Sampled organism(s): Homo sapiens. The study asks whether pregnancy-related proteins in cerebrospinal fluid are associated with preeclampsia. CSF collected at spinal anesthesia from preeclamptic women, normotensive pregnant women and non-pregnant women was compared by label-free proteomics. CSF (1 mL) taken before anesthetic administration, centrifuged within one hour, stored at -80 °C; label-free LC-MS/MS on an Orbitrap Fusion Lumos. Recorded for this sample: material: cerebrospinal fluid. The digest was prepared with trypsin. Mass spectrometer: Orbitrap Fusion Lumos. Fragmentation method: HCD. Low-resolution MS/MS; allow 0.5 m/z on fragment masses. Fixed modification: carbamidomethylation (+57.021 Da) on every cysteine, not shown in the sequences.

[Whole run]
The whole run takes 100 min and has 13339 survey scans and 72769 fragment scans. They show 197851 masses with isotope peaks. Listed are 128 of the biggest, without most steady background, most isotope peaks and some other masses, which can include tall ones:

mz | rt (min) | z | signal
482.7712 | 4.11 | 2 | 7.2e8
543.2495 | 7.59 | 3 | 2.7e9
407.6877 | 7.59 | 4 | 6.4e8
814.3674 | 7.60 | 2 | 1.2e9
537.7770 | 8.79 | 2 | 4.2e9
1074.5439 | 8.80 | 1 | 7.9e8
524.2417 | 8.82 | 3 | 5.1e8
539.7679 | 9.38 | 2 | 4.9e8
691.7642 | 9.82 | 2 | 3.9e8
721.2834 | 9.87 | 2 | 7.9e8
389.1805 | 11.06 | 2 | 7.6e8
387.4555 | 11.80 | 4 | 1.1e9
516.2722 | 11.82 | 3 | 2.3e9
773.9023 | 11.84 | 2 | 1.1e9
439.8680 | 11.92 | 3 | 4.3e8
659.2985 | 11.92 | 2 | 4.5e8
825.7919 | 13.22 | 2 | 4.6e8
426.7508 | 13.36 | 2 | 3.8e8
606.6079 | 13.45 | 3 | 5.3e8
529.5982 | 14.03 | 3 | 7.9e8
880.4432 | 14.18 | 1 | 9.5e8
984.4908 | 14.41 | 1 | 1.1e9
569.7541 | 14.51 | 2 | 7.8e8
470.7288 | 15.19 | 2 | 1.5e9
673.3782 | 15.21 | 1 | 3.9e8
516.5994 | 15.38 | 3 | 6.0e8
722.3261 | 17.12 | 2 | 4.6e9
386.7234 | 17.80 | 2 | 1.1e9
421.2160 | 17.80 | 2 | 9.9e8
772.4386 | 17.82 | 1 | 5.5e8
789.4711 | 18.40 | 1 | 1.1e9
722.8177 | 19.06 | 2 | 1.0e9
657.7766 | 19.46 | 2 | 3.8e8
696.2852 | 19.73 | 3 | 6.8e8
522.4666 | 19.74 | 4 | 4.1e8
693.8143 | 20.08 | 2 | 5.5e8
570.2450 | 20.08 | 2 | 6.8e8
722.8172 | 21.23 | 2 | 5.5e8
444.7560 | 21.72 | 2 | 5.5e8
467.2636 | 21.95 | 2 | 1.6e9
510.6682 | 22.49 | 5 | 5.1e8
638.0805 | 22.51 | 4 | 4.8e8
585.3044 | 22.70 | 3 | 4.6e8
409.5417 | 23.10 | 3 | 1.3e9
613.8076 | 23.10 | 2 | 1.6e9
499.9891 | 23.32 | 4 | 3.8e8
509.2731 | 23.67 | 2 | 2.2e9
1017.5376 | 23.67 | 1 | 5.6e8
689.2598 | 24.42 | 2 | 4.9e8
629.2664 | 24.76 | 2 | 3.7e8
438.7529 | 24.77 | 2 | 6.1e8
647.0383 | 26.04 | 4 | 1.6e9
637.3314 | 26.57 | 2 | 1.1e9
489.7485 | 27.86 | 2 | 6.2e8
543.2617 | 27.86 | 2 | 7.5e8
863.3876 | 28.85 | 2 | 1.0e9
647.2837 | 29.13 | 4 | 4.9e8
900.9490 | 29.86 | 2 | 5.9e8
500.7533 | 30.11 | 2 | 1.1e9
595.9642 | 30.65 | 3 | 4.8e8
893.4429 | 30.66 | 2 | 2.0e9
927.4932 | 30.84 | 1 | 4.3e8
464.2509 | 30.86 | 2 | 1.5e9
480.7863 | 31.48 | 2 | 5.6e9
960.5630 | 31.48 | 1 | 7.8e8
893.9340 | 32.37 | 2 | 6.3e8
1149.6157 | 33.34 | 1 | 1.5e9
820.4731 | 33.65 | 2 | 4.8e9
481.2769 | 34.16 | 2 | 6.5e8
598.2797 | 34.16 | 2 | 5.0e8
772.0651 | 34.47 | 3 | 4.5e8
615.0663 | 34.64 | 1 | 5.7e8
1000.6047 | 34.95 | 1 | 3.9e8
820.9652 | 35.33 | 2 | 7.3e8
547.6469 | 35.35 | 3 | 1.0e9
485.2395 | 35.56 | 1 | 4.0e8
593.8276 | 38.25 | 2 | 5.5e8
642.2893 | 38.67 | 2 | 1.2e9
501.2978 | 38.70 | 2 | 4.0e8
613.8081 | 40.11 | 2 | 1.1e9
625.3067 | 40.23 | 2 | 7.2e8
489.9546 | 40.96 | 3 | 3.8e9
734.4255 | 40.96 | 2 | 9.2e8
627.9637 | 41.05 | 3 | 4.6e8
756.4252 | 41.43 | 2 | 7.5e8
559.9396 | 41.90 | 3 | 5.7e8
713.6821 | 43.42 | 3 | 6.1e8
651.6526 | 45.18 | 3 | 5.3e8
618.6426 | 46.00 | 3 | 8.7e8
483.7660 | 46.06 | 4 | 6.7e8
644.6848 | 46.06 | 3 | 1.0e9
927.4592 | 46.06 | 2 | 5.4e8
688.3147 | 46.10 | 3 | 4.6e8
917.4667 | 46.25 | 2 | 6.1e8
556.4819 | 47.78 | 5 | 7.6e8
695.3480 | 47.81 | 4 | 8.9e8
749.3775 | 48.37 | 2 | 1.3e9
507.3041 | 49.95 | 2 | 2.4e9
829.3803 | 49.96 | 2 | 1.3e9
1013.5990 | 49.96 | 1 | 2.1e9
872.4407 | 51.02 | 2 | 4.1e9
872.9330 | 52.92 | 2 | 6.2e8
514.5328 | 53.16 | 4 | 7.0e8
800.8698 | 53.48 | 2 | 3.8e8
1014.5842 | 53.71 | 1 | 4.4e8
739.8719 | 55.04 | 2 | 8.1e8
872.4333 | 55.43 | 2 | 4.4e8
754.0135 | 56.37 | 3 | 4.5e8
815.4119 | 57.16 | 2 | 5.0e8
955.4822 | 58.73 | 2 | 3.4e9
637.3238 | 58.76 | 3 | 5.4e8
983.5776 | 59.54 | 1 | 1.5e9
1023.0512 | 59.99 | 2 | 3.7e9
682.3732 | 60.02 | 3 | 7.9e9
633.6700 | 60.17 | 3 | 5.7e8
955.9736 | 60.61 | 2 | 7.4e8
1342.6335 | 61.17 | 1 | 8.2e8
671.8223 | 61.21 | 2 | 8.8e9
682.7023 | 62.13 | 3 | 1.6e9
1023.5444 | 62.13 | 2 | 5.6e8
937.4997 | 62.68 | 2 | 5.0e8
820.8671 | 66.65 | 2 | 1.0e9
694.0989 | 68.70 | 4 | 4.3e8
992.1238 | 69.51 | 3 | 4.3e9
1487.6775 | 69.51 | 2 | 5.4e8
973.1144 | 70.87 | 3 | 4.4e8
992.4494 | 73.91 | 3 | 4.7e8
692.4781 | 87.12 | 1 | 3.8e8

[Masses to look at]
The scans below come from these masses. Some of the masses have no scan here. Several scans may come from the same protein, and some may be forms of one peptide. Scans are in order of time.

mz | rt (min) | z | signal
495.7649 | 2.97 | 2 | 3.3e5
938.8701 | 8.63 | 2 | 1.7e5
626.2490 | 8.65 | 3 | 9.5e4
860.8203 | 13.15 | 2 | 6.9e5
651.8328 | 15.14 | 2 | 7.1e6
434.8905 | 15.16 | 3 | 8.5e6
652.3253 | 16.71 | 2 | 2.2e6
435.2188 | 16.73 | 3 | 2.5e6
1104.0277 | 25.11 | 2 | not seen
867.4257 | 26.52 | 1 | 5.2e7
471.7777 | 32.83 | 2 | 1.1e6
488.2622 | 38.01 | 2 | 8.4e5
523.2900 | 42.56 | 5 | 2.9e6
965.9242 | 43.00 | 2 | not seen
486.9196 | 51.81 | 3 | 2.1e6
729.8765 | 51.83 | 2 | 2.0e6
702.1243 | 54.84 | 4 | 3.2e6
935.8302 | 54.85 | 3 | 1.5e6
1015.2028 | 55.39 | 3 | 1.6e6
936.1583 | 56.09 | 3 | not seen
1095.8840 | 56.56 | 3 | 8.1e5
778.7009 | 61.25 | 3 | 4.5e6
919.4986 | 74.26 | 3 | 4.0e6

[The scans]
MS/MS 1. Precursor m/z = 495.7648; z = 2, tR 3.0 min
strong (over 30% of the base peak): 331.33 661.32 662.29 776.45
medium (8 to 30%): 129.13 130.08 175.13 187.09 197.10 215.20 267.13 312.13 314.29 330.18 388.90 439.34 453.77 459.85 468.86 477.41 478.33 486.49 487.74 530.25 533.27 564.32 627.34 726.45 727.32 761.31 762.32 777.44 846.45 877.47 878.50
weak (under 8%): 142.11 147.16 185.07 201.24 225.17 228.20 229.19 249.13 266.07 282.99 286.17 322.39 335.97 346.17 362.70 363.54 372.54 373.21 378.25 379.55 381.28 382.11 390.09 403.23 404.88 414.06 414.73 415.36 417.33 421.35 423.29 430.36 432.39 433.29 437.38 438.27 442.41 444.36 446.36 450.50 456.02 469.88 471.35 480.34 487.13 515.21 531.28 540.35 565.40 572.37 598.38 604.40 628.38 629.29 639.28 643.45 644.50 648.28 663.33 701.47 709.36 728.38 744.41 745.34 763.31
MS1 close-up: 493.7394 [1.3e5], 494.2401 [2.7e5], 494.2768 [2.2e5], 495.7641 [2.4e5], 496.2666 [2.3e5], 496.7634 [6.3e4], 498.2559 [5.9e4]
Top candidate: ITDPSSSRK (99%)
Labelled peaks: 147.16 [y1] | 477.41 [y4] | 564.32 [y5] | 661.32 [y6] | 331.33 [y6++] | 776.45 [y7] | 388.90 [y7++] | 877.47 [y8] | 439.34 [y8++] | 215.20 [b2] | 330.18 [b3] | 129.13 [y1-H2O] | 373.21 [y3-NH3] | 643.45 [y6-H2O] | 197.10 [b2-H2O] | 312.13 [b3-H2O] | 187.09 [a2] | 565.40 [y5 isotope] | 662.29 [y6 isotope] | 777.44 [y7 isotope] | 878.50 [y8 isotope]

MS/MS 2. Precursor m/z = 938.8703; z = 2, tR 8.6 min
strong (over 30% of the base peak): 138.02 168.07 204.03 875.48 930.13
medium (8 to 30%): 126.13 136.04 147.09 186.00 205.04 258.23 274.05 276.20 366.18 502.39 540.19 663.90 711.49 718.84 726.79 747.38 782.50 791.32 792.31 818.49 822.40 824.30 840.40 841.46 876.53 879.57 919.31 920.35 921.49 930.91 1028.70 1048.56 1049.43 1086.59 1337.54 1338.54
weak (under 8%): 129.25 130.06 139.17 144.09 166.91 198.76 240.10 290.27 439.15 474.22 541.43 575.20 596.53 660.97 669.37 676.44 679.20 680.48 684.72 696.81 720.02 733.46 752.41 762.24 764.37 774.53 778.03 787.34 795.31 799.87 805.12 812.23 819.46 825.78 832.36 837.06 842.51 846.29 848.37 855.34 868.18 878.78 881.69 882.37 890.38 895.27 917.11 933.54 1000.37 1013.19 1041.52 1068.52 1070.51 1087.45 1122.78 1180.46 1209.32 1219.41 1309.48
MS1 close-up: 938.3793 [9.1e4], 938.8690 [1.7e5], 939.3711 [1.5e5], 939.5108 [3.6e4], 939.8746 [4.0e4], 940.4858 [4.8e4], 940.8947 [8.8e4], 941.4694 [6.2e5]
Top candidate: RECETDQECETYEK (99%)
Labelled peaks: 147.09 [y1] | 276.20 [y2] | 439.15 [y3] | 540.19 [y4] | 669.37 [y5] | 1086.59 [y8] | 575.20 [b4] | 676.44 [b5] | 791.32 [b6] | 919.31 [b7] | 1048.56 [b8] | 1337.54 [b10] | 130.06 [y1-NH3] | 1068.52 [y8-H2O] | 258.23 [a2] | 1180.46 [a9] | 1309.48 [a10] | 930.13 [precursor-H2O++] | 136.04 [imm Y] | 792.31 [b6 isotope] | 1049.43 [b8 isotope] | 1087.45 [y8 isotope] | 1338.54 [b10 isotope]

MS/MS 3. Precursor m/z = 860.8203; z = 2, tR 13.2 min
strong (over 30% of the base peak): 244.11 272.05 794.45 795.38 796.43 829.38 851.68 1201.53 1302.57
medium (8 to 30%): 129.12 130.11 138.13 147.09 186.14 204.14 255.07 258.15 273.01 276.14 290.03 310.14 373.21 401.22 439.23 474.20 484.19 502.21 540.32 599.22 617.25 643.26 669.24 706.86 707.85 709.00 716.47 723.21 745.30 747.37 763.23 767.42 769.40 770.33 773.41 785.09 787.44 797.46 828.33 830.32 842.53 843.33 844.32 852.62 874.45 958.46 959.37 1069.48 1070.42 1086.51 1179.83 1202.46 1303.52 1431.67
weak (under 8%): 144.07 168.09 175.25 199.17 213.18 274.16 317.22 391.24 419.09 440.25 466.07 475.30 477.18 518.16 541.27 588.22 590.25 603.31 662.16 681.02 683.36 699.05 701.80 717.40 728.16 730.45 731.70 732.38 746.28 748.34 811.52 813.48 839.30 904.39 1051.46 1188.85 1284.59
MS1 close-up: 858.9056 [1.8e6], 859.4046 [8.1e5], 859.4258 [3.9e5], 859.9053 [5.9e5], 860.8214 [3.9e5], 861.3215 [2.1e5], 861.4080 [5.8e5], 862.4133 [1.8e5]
Compared with scan 2, this peptide measures about 156.10 Da lighter. Recurring here: that scan's y1, y2, y3, y4, y5 and y8. Moved by the same mass: that scan's b4 to 419.09 (b3 here), b7 to 763.23 (b6 here).
Top candidate: ECETDQECETYEK (99%)
Labelled peaks: 147.09 [y1] | 276.14 [y2] | 439.23 [y3] | 540.32 [y4] | 669.24 [y5] | 829.38 [y6] | 958.46 [y7] | 1086.51 [y8] | 1201.53 [y9] | 1302.57 [y10] | 1431.67 [y11] | 716.47 [y11++] | 796.43 [y12++] | 290.03 [b2] | 419.09 [b3] | 763.23 [b6] | 129.12 [y1-H2O] | 258.15 [y2-H2O] | 811.52 [y6-H2O] | 1069.48 [y8-NH3] | 1284.59 [y10-H2O] | 272.05 [b2-H2O] | 401.22 [b3-H2O] | 502.21 [b4-H2O] | 617.25 [b5-H2O] | 745.30 [b6-H2O] | 391.24 [a3] | 851.68 [precursor-H2O++] | 541.27 [y4 isotope] | 830.32 [y6 isotope] | 959.37 [y7 isotope] | 1070.42 [y8-NH3 isotope] | 1202.46 [y9 isotope] | 1303.52 [y10 isotope]

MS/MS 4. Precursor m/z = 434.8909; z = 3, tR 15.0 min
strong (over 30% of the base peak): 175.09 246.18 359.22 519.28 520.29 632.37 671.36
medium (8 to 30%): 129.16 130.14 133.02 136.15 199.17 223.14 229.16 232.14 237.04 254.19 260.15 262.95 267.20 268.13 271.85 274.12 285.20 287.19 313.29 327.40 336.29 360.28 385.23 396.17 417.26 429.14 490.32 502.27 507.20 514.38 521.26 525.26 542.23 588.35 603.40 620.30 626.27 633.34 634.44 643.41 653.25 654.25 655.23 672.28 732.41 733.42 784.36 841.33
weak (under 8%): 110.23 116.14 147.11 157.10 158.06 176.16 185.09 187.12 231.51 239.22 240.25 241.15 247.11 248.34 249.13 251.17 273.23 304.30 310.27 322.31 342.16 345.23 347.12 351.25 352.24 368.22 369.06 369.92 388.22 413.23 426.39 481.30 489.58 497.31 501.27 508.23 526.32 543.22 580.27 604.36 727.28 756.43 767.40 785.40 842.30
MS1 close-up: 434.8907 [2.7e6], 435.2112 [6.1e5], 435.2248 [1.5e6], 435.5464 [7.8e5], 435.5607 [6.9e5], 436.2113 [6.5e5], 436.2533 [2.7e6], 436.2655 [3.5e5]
Top candidate: QRQEELCLAR (99%)
Labelled peaks: 175.09 [y1] | 246.18 [y2] | 359.22 [y3] | 519.28 [y4] | 260.15 [y4++] | 632.37 [y5] | 285.20 [b2] | 413.23 [b3] | 542.23 [b4] | 271.85 [b4++] | 671.36 [b5] | 336.29 [b5++] | 784.36 [b6] | 157.10 [y1-H2O] | 158.06 [y1-NH3] | 229.16 [y2-NH3] | 502.27 [y4-NH3] | 267.20 [b2-H2O] | 268.13 [b2-NH3] | 396.17 [b3-NH3] | 525.26 [b4-NH3] | 653.25 [b5-H2O] | 385.23 [a3] | 429.14 [precursor-H2O+++] | 360.28 [y3 isotope] | 520.29 [y4 isotope] | 526.32 [b4-NH3 isotope] | 543.22 [b4 isotope] | 633.34 [y5 isotope] | 672.28 [b5 isotope] | 785.40 [b6 isotope]

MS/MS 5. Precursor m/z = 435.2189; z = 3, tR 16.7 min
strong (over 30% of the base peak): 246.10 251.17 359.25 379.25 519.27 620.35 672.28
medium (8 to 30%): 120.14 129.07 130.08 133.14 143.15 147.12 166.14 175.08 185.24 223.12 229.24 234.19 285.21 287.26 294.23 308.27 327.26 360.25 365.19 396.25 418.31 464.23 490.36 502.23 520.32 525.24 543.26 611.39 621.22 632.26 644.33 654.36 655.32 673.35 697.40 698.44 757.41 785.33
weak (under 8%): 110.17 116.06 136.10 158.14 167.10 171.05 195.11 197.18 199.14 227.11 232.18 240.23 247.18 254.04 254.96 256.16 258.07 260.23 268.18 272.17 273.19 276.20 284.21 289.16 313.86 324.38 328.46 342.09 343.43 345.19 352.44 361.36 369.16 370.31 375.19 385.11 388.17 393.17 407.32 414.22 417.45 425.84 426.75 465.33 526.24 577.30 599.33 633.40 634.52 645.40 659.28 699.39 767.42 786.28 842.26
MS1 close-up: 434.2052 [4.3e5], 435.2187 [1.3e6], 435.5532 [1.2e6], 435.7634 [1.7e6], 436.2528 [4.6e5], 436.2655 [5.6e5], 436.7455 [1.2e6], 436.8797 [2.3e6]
Compared with scan 4, this peptide measures about 0.98 Da heavier. Recurring here: that scan's b2, y1, y2, y3, y4 and y5.
Top candidate: QRQ[Deamidated]EELCLAR (90%) / Q[Deamidated]RQEELCLAR (5%)
Same sequence; the site is what is uncertain.
Labelled peaks for the first candidate: 175.08 [y1] | 246.10 [y2] | 359.25 [y3] | 519.27 [y4] | 632.26 [y5] | 285.21 [b2] | 143.15 [b2++] | 414.22 [b3] | 543.26 [b4] | 672.28 [b5] | 785.33 [b6] | 502.23 [y4-NH3] | 268.18 [b2-NH3] | 396.25 [b3-H2O] | 525.24 [b4-H2O] | 464.23 [b7-H2O++] | 360.25 [y3 isotope] | 520.32 [y4 isotope] | 633.40 [y5 isotope] | 673.35 [b5 isotope] | 786.28 [b6 isotope]

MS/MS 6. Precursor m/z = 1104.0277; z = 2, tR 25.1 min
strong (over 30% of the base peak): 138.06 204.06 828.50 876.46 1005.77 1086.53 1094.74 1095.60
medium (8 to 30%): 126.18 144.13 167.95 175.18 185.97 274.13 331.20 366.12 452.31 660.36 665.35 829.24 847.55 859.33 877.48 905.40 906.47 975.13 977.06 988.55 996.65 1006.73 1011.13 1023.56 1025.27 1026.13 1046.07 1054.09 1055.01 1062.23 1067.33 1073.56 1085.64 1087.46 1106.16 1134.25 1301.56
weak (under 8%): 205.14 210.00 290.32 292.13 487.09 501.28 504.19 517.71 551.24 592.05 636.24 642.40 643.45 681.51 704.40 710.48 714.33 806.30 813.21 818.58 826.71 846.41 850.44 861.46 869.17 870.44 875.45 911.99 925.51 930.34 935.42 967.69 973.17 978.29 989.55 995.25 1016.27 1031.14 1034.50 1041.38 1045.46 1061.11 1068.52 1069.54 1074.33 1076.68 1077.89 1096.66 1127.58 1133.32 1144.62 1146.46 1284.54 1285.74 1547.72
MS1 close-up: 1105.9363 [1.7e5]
Top candidate: VPGPAEGPAEPAAEASDEAERR picked at isotope +1 (90%)
Labelled peaks: 175.18 [y1] | 331.20 [y2] | 660.36 [y5] | 1301.56 [y12] | 828.50 [y16++] | 977.06 [y19++] | 1005.77 [y20++] | 1054.09 [y21++] | 551.24 [b6] | 905.40 [b10] | 1073.56 [b12] | 1144.62 [b13] | 1284.54 [y12-NH3] | 996.65 [y20-H2O++] | 1094.74 [precursor-H2O++] | 906.47 [b10 isotope]

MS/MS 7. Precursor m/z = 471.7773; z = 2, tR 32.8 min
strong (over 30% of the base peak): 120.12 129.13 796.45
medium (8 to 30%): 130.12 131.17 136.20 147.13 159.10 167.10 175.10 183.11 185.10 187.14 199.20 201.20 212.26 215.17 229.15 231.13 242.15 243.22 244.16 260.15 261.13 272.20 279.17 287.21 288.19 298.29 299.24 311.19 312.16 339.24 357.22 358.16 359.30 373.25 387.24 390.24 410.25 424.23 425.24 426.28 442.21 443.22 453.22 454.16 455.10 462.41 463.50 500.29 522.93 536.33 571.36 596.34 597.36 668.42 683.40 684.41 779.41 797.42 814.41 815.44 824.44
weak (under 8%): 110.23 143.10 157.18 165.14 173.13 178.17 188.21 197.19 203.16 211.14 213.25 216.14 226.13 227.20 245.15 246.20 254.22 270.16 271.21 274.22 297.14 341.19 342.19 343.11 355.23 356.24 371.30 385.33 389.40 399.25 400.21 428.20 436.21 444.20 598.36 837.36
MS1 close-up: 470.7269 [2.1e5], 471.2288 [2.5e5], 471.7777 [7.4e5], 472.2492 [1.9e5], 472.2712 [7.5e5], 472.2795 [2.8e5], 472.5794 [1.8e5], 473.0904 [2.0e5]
Top candidate: KMFYLLK (99%)
Labelled peaks: 147.13 [y1] | 373.25 [y3] | 536.33 [y4] | 814.41 [y6] | 796.45 [b6] | 129.13 [y1-H2O] | 355.23 [y3-H2O] | 356.24 [y3-NH3] | 779.41 [b6-NH3] | 242.15 [b2-H2O or y2-H2O] | 260.15 [b2 or y2] | 683.40 [y5 or b5] | 120.12 [imm F] | 136.20 [imm Y]

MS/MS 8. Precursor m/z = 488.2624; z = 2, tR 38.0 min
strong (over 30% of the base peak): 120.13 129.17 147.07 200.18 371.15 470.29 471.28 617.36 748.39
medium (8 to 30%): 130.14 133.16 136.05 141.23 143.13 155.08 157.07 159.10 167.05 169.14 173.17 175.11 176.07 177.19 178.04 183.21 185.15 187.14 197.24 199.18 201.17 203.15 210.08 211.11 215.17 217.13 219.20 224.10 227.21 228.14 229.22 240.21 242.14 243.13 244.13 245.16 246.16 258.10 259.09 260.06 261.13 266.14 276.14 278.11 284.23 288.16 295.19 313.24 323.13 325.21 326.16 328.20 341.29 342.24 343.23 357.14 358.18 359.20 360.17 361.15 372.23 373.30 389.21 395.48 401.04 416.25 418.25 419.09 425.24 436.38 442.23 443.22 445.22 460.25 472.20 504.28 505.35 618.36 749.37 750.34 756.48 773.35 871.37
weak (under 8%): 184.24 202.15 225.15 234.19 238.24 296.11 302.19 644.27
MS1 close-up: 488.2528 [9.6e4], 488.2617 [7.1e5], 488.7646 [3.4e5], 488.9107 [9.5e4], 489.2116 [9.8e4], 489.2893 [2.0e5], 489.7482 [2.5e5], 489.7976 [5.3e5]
Top candidate: NLMIDIQ[Deamidated]K (99%)
Labelled peaks: 147.07 [y1] | 276.14 [y2] | 389.21 [y3] | 504.28 [y4] | 617.36 [y5] | 748.39 [y6] | 228.14 [b2] | 359.20 [b3] | 129.17 [y1-H2O] | 258.10 [y2-H2O] | 371.15 [y3-H2O] | 210.08 [b2-H2O] | 200.18 [a2] | 505.35 [y4 isotope] | 618.36 [y5 isotope] | 749.37 [y6 isotope]

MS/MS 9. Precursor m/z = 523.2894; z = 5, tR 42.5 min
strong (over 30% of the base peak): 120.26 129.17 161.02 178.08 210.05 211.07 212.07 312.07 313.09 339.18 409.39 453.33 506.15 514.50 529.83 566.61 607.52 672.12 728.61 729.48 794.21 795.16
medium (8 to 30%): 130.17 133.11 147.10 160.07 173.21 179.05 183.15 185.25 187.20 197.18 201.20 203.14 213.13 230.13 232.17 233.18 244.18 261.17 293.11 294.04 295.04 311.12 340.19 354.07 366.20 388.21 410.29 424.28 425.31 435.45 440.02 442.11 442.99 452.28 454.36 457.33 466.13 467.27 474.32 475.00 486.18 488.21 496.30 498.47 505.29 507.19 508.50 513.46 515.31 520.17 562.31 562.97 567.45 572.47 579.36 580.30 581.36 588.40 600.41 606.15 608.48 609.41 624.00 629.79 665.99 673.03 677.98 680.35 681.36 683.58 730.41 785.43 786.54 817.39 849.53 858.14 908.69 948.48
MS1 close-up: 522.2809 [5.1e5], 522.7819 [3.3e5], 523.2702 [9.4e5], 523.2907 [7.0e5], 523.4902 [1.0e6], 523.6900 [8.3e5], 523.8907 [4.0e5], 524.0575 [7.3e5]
Top candidate: AGKPVICATQMLESMIKKPRPTR (99%)
Labelled peaks: 607.52 [y10++] | 672.12 [y11++] | 728.61 [y12++] | 794.21 [y13++] | 529.83 [y13+++] | 858.14 [y14++] | 908.69 [y15++] | 129.17 [b2] | 178.08 [b4++] | 453.33 [b5] | 579.36 [b11++] | 454.36 [b5 isotope]

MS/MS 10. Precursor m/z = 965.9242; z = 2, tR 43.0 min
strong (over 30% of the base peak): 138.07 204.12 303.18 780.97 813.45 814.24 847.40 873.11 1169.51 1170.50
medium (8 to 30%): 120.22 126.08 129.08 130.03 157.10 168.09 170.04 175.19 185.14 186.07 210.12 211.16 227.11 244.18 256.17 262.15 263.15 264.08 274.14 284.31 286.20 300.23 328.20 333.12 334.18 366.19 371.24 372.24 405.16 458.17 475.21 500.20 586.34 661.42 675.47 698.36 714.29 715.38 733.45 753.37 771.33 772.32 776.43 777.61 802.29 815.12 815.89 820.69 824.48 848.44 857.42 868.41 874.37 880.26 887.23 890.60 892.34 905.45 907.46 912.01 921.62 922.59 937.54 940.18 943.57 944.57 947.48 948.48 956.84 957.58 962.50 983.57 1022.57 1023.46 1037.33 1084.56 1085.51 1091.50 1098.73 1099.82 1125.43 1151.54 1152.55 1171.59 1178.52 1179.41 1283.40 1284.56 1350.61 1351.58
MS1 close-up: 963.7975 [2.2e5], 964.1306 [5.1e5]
Top candidate: WPSPLGDSEDPSSTGDGAR (99%)
Labelled peaks: 175.19 [y1] | 303.18 [y3] | 475.21 [y5] | 847.40 [y9] | 962.50 [y10] | 1091.50 [y11] | 1178.52 [y12] | 1350.61 [y14] | 780.97 [y16++] | 824.48 [y17++] | 873.11 [y18++] | 284.31 [b2] | 371.24 [b3] | 753.37 [b7] | 1084.56 [b10] | 157.10 [y1-H2O] | 286.20 [y3-NH3] | 458.17 [y5-NH3] | 256.17 [a2] | 956.84 [precursor-H2O++] | 372.24 [b3 isotope] | 848.44 [y9 isotope] | 1085.51 [b10 isotope] | 1179.41 [y12 isotope] | 1351.58 [y14 isotope]

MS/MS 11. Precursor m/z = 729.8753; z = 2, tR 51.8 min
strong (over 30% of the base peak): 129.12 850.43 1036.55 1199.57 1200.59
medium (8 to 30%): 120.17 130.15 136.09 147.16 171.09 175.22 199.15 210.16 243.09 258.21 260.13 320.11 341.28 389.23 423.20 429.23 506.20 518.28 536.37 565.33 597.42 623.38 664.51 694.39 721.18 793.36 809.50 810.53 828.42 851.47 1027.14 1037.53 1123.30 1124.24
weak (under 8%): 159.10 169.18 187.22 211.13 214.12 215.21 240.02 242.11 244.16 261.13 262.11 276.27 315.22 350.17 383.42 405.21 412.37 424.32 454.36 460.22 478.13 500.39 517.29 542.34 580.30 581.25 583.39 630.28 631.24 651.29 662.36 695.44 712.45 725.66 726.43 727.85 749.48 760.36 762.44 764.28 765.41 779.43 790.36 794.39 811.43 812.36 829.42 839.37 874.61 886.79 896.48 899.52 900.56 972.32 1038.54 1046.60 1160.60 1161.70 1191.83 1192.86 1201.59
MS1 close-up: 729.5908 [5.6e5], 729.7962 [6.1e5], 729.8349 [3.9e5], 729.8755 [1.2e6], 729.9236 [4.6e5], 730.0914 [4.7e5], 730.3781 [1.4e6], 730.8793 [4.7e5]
Top candidate: MKYWGVASFLQ[Deamidated]K (99%)
Labelled peaks: 147.16 [y1] | 276.27 [y2] | 389.23 [y3] | 536.37 [y4] | 623.38 [y5] | 694.39 [y6] | 793.36 [y7] | 850.43 [y8] | 1036.55 [y9] | 1199.57 [y10] | 664.51 [y11++] | 260.13 [b2] | 423.20 [b3] | 765.41 [b6] | 129.12 [y1-H2O] | 258.21 [y2-H2O] | 518.28 [y4-H2O] | 242.11 [b2-H2O] | 243.09 [b2-NH3] | 405.21 [b3-H2O] | 581.25 [a4] | 721.18 [precursor-H2O++] | 120.17 [imm F] | 136.09 [imm Y] | 159.10 [imm W] | 424.32 [b3 isotope] | 695.44 [y6 isotope] | 794.39 [y7 isotope] | 851.47 [y8 isotope] | 1037.53 [y9 isotope] | 1200.59 [y10 isotope]

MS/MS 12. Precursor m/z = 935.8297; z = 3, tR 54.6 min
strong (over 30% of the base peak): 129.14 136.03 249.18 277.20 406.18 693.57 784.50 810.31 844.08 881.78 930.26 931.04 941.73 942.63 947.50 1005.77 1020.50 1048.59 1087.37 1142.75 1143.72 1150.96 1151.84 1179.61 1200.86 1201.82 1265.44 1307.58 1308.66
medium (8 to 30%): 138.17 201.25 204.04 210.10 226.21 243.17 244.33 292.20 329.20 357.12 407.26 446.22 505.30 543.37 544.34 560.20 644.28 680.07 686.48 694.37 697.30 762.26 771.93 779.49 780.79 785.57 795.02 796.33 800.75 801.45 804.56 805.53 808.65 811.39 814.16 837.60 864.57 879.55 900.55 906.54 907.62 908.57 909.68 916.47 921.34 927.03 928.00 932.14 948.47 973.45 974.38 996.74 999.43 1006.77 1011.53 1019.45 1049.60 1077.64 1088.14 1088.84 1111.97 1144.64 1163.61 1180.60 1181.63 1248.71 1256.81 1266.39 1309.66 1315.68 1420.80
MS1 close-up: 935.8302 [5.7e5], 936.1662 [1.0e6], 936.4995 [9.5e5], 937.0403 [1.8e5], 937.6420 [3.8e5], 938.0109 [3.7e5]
Top candidate: YLEVQYKPQVHIQMTYPLQGLTR (99%)
Labelled peaks: 446.22 [y4] | 784.50 [y7] | 947.50 [y8] | 1048.59 [y9] | 1179.61 [y10] | 1307.58 [y11] | 1420.80 [y12] | 779.49 [y13++] | 941.73 [y16++] | 1005.77 [y17++] | 1087.37 [y18++] | 1150.96 [y19++] | 1200.86 [y20++] | 1265.44 [y21++] | 881.78 [y22+++] | 277.20 [b2] | 406.18 [b3] | 505.30 [b4] | 796.33 [b6] | 1248.71 [b10] | 693.57 [b11++] | 814.16 [b13++] | 879.55 [b14++] | 1011.53 [b16++] | 249.18 [a2] | 844.08 [y21+++ or b21+++] | 136.03 [imm Y] | 407.26 [b3 isotope] | 785.57 [y7 isotope] | 948.47 [y8 isotope] | 1049.60 [y9 isotope] | 1308.66 [y11 isotope]

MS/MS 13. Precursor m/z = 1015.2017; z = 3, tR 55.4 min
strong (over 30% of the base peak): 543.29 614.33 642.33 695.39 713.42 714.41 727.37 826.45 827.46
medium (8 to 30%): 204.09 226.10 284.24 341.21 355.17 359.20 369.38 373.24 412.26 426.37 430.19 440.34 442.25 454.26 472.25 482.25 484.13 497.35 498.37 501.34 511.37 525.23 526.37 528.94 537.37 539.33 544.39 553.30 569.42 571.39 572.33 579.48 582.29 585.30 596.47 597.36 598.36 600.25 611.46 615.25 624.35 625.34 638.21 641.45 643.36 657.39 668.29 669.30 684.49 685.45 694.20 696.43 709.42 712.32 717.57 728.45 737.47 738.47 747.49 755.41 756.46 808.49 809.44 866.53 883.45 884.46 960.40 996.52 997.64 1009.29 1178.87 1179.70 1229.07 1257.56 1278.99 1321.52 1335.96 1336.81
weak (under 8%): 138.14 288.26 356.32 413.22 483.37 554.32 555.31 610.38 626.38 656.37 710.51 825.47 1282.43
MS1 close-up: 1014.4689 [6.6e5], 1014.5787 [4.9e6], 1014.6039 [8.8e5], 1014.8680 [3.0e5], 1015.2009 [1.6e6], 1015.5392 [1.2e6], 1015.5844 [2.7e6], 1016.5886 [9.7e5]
Top candidate: CNRAGKPVICATQMLESMIKKPRPTR picked at isotope +1 (75%) / CN[Deamidated]RAGKPVICATQMLESMIKKPRPTR (5%)
The 1 Da shift has two readings: isotope or deamidation.
Labelled peaks for the first candidate: 373.24 [y3] | 1178.87 [y20++] | 138.14 [b2++] | 883.45 [b8] | 996.52 [b9] | 614.33 [b11++] | 1257.56 [b22++] | 1335.96 [b23++] | 355.17 [y3-H2O] | 737.47 [y6-NH3] | 484.13 [b4-H2O] | 442.25 [b8++ or y7++] | 884.46 [b8 isotope]

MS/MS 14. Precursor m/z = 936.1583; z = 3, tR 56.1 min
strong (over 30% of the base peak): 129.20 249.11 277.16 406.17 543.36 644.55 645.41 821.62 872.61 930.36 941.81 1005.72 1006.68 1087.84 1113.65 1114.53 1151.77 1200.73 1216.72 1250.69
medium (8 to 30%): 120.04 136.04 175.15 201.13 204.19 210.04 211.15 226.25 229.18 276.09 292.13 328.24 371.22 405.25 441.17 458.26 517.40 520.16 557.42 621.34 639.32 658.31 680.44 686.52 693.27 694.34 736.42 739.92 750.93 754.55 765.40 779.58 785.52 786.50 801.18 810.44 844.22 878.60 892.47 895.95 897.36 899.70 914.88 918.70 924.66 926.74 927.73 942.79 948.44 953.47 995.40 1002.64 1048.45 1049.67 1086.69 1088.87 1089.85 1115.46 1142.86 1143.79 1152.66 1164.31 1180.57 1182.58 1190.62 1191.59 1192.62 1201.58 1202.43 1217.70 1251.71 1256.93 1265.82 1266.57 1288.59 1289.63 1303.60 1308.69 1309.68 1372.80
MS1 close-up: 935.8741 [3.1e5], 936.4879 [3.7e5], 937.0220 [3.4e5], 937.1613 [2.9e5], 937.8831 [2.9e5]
Against scan 12, the neutral mass is about 0.99 Da heavier. Recurring here: scan 12's b2, b3, b11++, y16++, y18++ and y21++.
Top candidate: YLEVQYKPQVHIQMTYPLQ[Deamidated]GLTR (85%)
Labelled peaks: 175.15 [y1] | 276.09 [y2] | 785.52 [y7] | 948.44 [y8] | 1180.57 [y10] | 1308.69 [y11] | 941.81 [y16++] | 1087.84 [y18++] | 1151.77 [y19++] | 1265.82 [y21++] | 277.16 [b2] | 406.17 [b3] | 924.66 [b7] | 693.27 [b11++] | 543.36 [b13+++] | 371.22 [y3-H2O] | 249.11 [a2] | 1200.73 [b20-H2O++ or y20++] | 136.04 [imm Y] | 786.50 [y7 isotope] | 1309.68 [y11 isotope]

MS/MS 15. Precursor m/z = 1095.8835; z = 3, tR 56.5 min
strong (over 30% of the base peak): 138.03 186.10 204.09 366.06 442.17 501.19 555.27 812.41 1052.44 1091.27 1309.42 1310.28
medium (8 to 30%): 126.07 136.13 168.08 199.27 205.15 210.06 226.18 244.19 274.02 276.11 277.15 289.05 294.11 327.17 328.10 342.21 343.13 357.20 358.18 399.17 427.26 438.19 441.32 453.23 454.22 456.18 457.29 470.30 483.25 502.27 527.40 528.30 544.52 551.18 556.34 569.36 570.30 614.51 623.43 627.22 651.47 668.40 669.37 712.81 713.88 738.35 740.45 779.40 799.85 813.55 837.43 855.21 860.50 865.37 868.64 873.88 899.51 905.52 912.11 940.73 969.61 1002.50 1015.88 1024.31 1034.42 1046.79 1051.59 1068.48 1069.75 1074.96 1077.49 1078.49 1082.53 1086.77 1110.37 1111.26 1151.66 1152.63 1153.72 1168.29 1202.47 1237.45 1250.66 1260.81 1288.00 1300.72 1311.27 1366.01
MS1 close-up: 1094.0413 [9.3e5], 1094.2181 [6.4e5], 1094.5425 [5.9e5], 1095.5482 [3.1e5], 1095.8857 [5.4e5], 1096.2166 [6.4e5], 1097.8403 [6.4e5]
Top candidate: VVQDLIPWDAGTDSGVTYESPN[Deamidated]KPTIPQEK (45%) / VVQDLIPWDAGTDSGVTYESPNKPTIPQEK picked at isotope +1 (40%)
The 1 Da shift has two readings: isotope or deamidation.
Labelled peaks for the first candidate: 276.11 [y2] | 501.19 [y4] | 812.41 [y7] | 1152.63 [y10] | 1074.96 [y20++] | 1168.29 [y22++] | 1309.42 [y24++] | 327.17 [b3] | 442.17 [b4] | 555.27 [b5] | 668.40 [b6] | 1237.45 [b23++] | 483.25 [y4-H2O] | 136.13 [imm Y] | 502.27 [y4 isotope] | 556.34 [b5 isotope] | 813.55 [y7 isotope]

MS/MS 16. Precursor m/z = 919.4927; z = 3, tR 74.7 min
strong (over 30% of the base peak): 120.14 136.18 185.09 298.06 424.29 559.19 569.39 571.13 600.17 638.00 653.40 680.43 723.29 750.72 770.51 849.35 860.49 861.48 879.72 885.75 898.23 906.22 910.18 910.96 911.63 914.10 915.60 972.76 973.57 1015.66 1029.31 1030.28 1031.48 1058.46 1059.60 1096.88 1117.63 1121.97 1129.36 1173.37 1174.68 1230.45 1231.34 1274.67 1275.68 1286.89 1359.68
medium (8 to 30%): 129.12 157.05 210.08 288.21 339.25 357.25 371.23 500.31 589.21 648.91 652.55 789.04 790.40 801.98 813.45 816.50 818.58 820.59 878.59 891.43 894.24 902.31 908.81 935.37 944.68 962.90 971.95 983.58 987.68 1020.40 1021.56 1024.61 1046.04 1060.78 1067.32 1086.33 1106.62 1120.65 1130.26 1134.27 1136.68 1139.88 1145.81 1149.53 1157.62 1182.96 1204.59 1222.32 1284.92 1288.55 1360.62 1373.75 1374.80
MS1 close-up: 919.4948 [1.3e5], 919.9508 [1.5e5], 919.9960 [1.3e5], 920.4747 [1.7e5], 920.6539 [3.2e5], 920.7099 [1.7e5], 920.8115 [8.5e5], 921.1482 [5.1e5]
Top candidate: no confident match

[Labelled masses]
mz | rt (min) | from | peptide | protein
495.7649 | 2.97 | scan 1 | ITDPSSSRK | LY6H
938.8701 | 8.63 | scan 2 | RECETDQECETYEK | WFIKKN2
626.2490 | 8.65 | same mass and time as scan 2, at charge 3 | RECETDQECETYEK | WFIKKN2
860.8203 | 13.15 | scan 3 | ECETDQECETYEK | WFIKKN2
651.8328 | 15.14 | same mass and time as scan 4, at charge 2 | QRQEELCLAR | RBP4
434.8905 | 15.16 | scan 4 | QRQEELCLAR | RBP4
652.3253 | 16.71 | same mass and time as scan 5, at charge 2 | QRQ[Deamidated]EELCLAR (site uncertain) | RBP4
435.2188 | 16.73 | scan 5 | QRQ[Deamidated]EELCLAR (site uncertain) | RBP4
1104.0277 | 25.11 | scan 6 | VPGPAEGPAEPAAEASDEAERR picked at isotope +1 | TMEM132A
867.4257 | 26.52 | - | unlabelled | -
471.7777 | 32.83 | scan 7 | KMFYLLK | BPNT2
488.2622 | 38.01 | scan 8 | NLMIDIQ[Deamidated]K | CADM1
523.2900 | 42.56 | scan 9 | AGKPVICATQMLESMIKKPRPTR | PKM
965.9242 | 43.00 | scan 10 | WPSPLGDSEDPSSTGDGAR | PTPRN2
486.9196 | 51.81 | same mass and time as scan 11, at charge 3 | MKYWGVASFLQ[Deamidated]K | RBP4
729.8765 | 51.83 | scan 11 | MKYWGVASFLQ[Deamidated]K | RBP4
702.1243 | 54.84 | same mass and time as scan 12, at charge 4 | YLEVQYKPQVHIQMTYPLQGLTR | CADM1
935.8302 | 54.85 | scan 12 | YLEVQYKPQVHIQMTYPLQGLTR | CADM1
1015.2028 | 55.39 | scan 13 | CNRAGKPVICATQMLESMIKKPRPTR picked at isotope +1 (uncertain) | PKM, if the peptide is right
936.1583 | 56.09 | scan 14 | YLEVQYKPQVHIQMTYPLQ[Deamidated]GLTR | CADM1
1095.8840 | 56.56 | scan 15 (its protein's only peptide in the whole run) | VVQDLIPWDAGTDSGVTYESPN[Deamidated]KPTIPQEK (uncertain) | SPON1 (rests on one peptide)
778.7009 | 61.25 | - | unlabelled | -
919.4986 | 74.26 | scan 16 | unlabelled | -

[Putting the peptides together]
- Scans 2 and 3: 2 peptides of WAP, Kazal, immunoglobulin, Kunitz and NTR domain-containing protein 2 (WFIKKN2, Q8TEU8). These scans cover residues 64-77 of its 576 residues.
- Scans 4, 5 and 11: 2 peptides of Retinol-binding protein 4 (RBP4, P02753). These scans cover residues 106-117 and 172-181 of its 201 residues.
- Scans 8, 12 and 14: 2 peptides of Cell adhesion molecule 1 (CADM1, Q9BY67). These scans cover residues 146-153 and 236-258 of its 442 residues.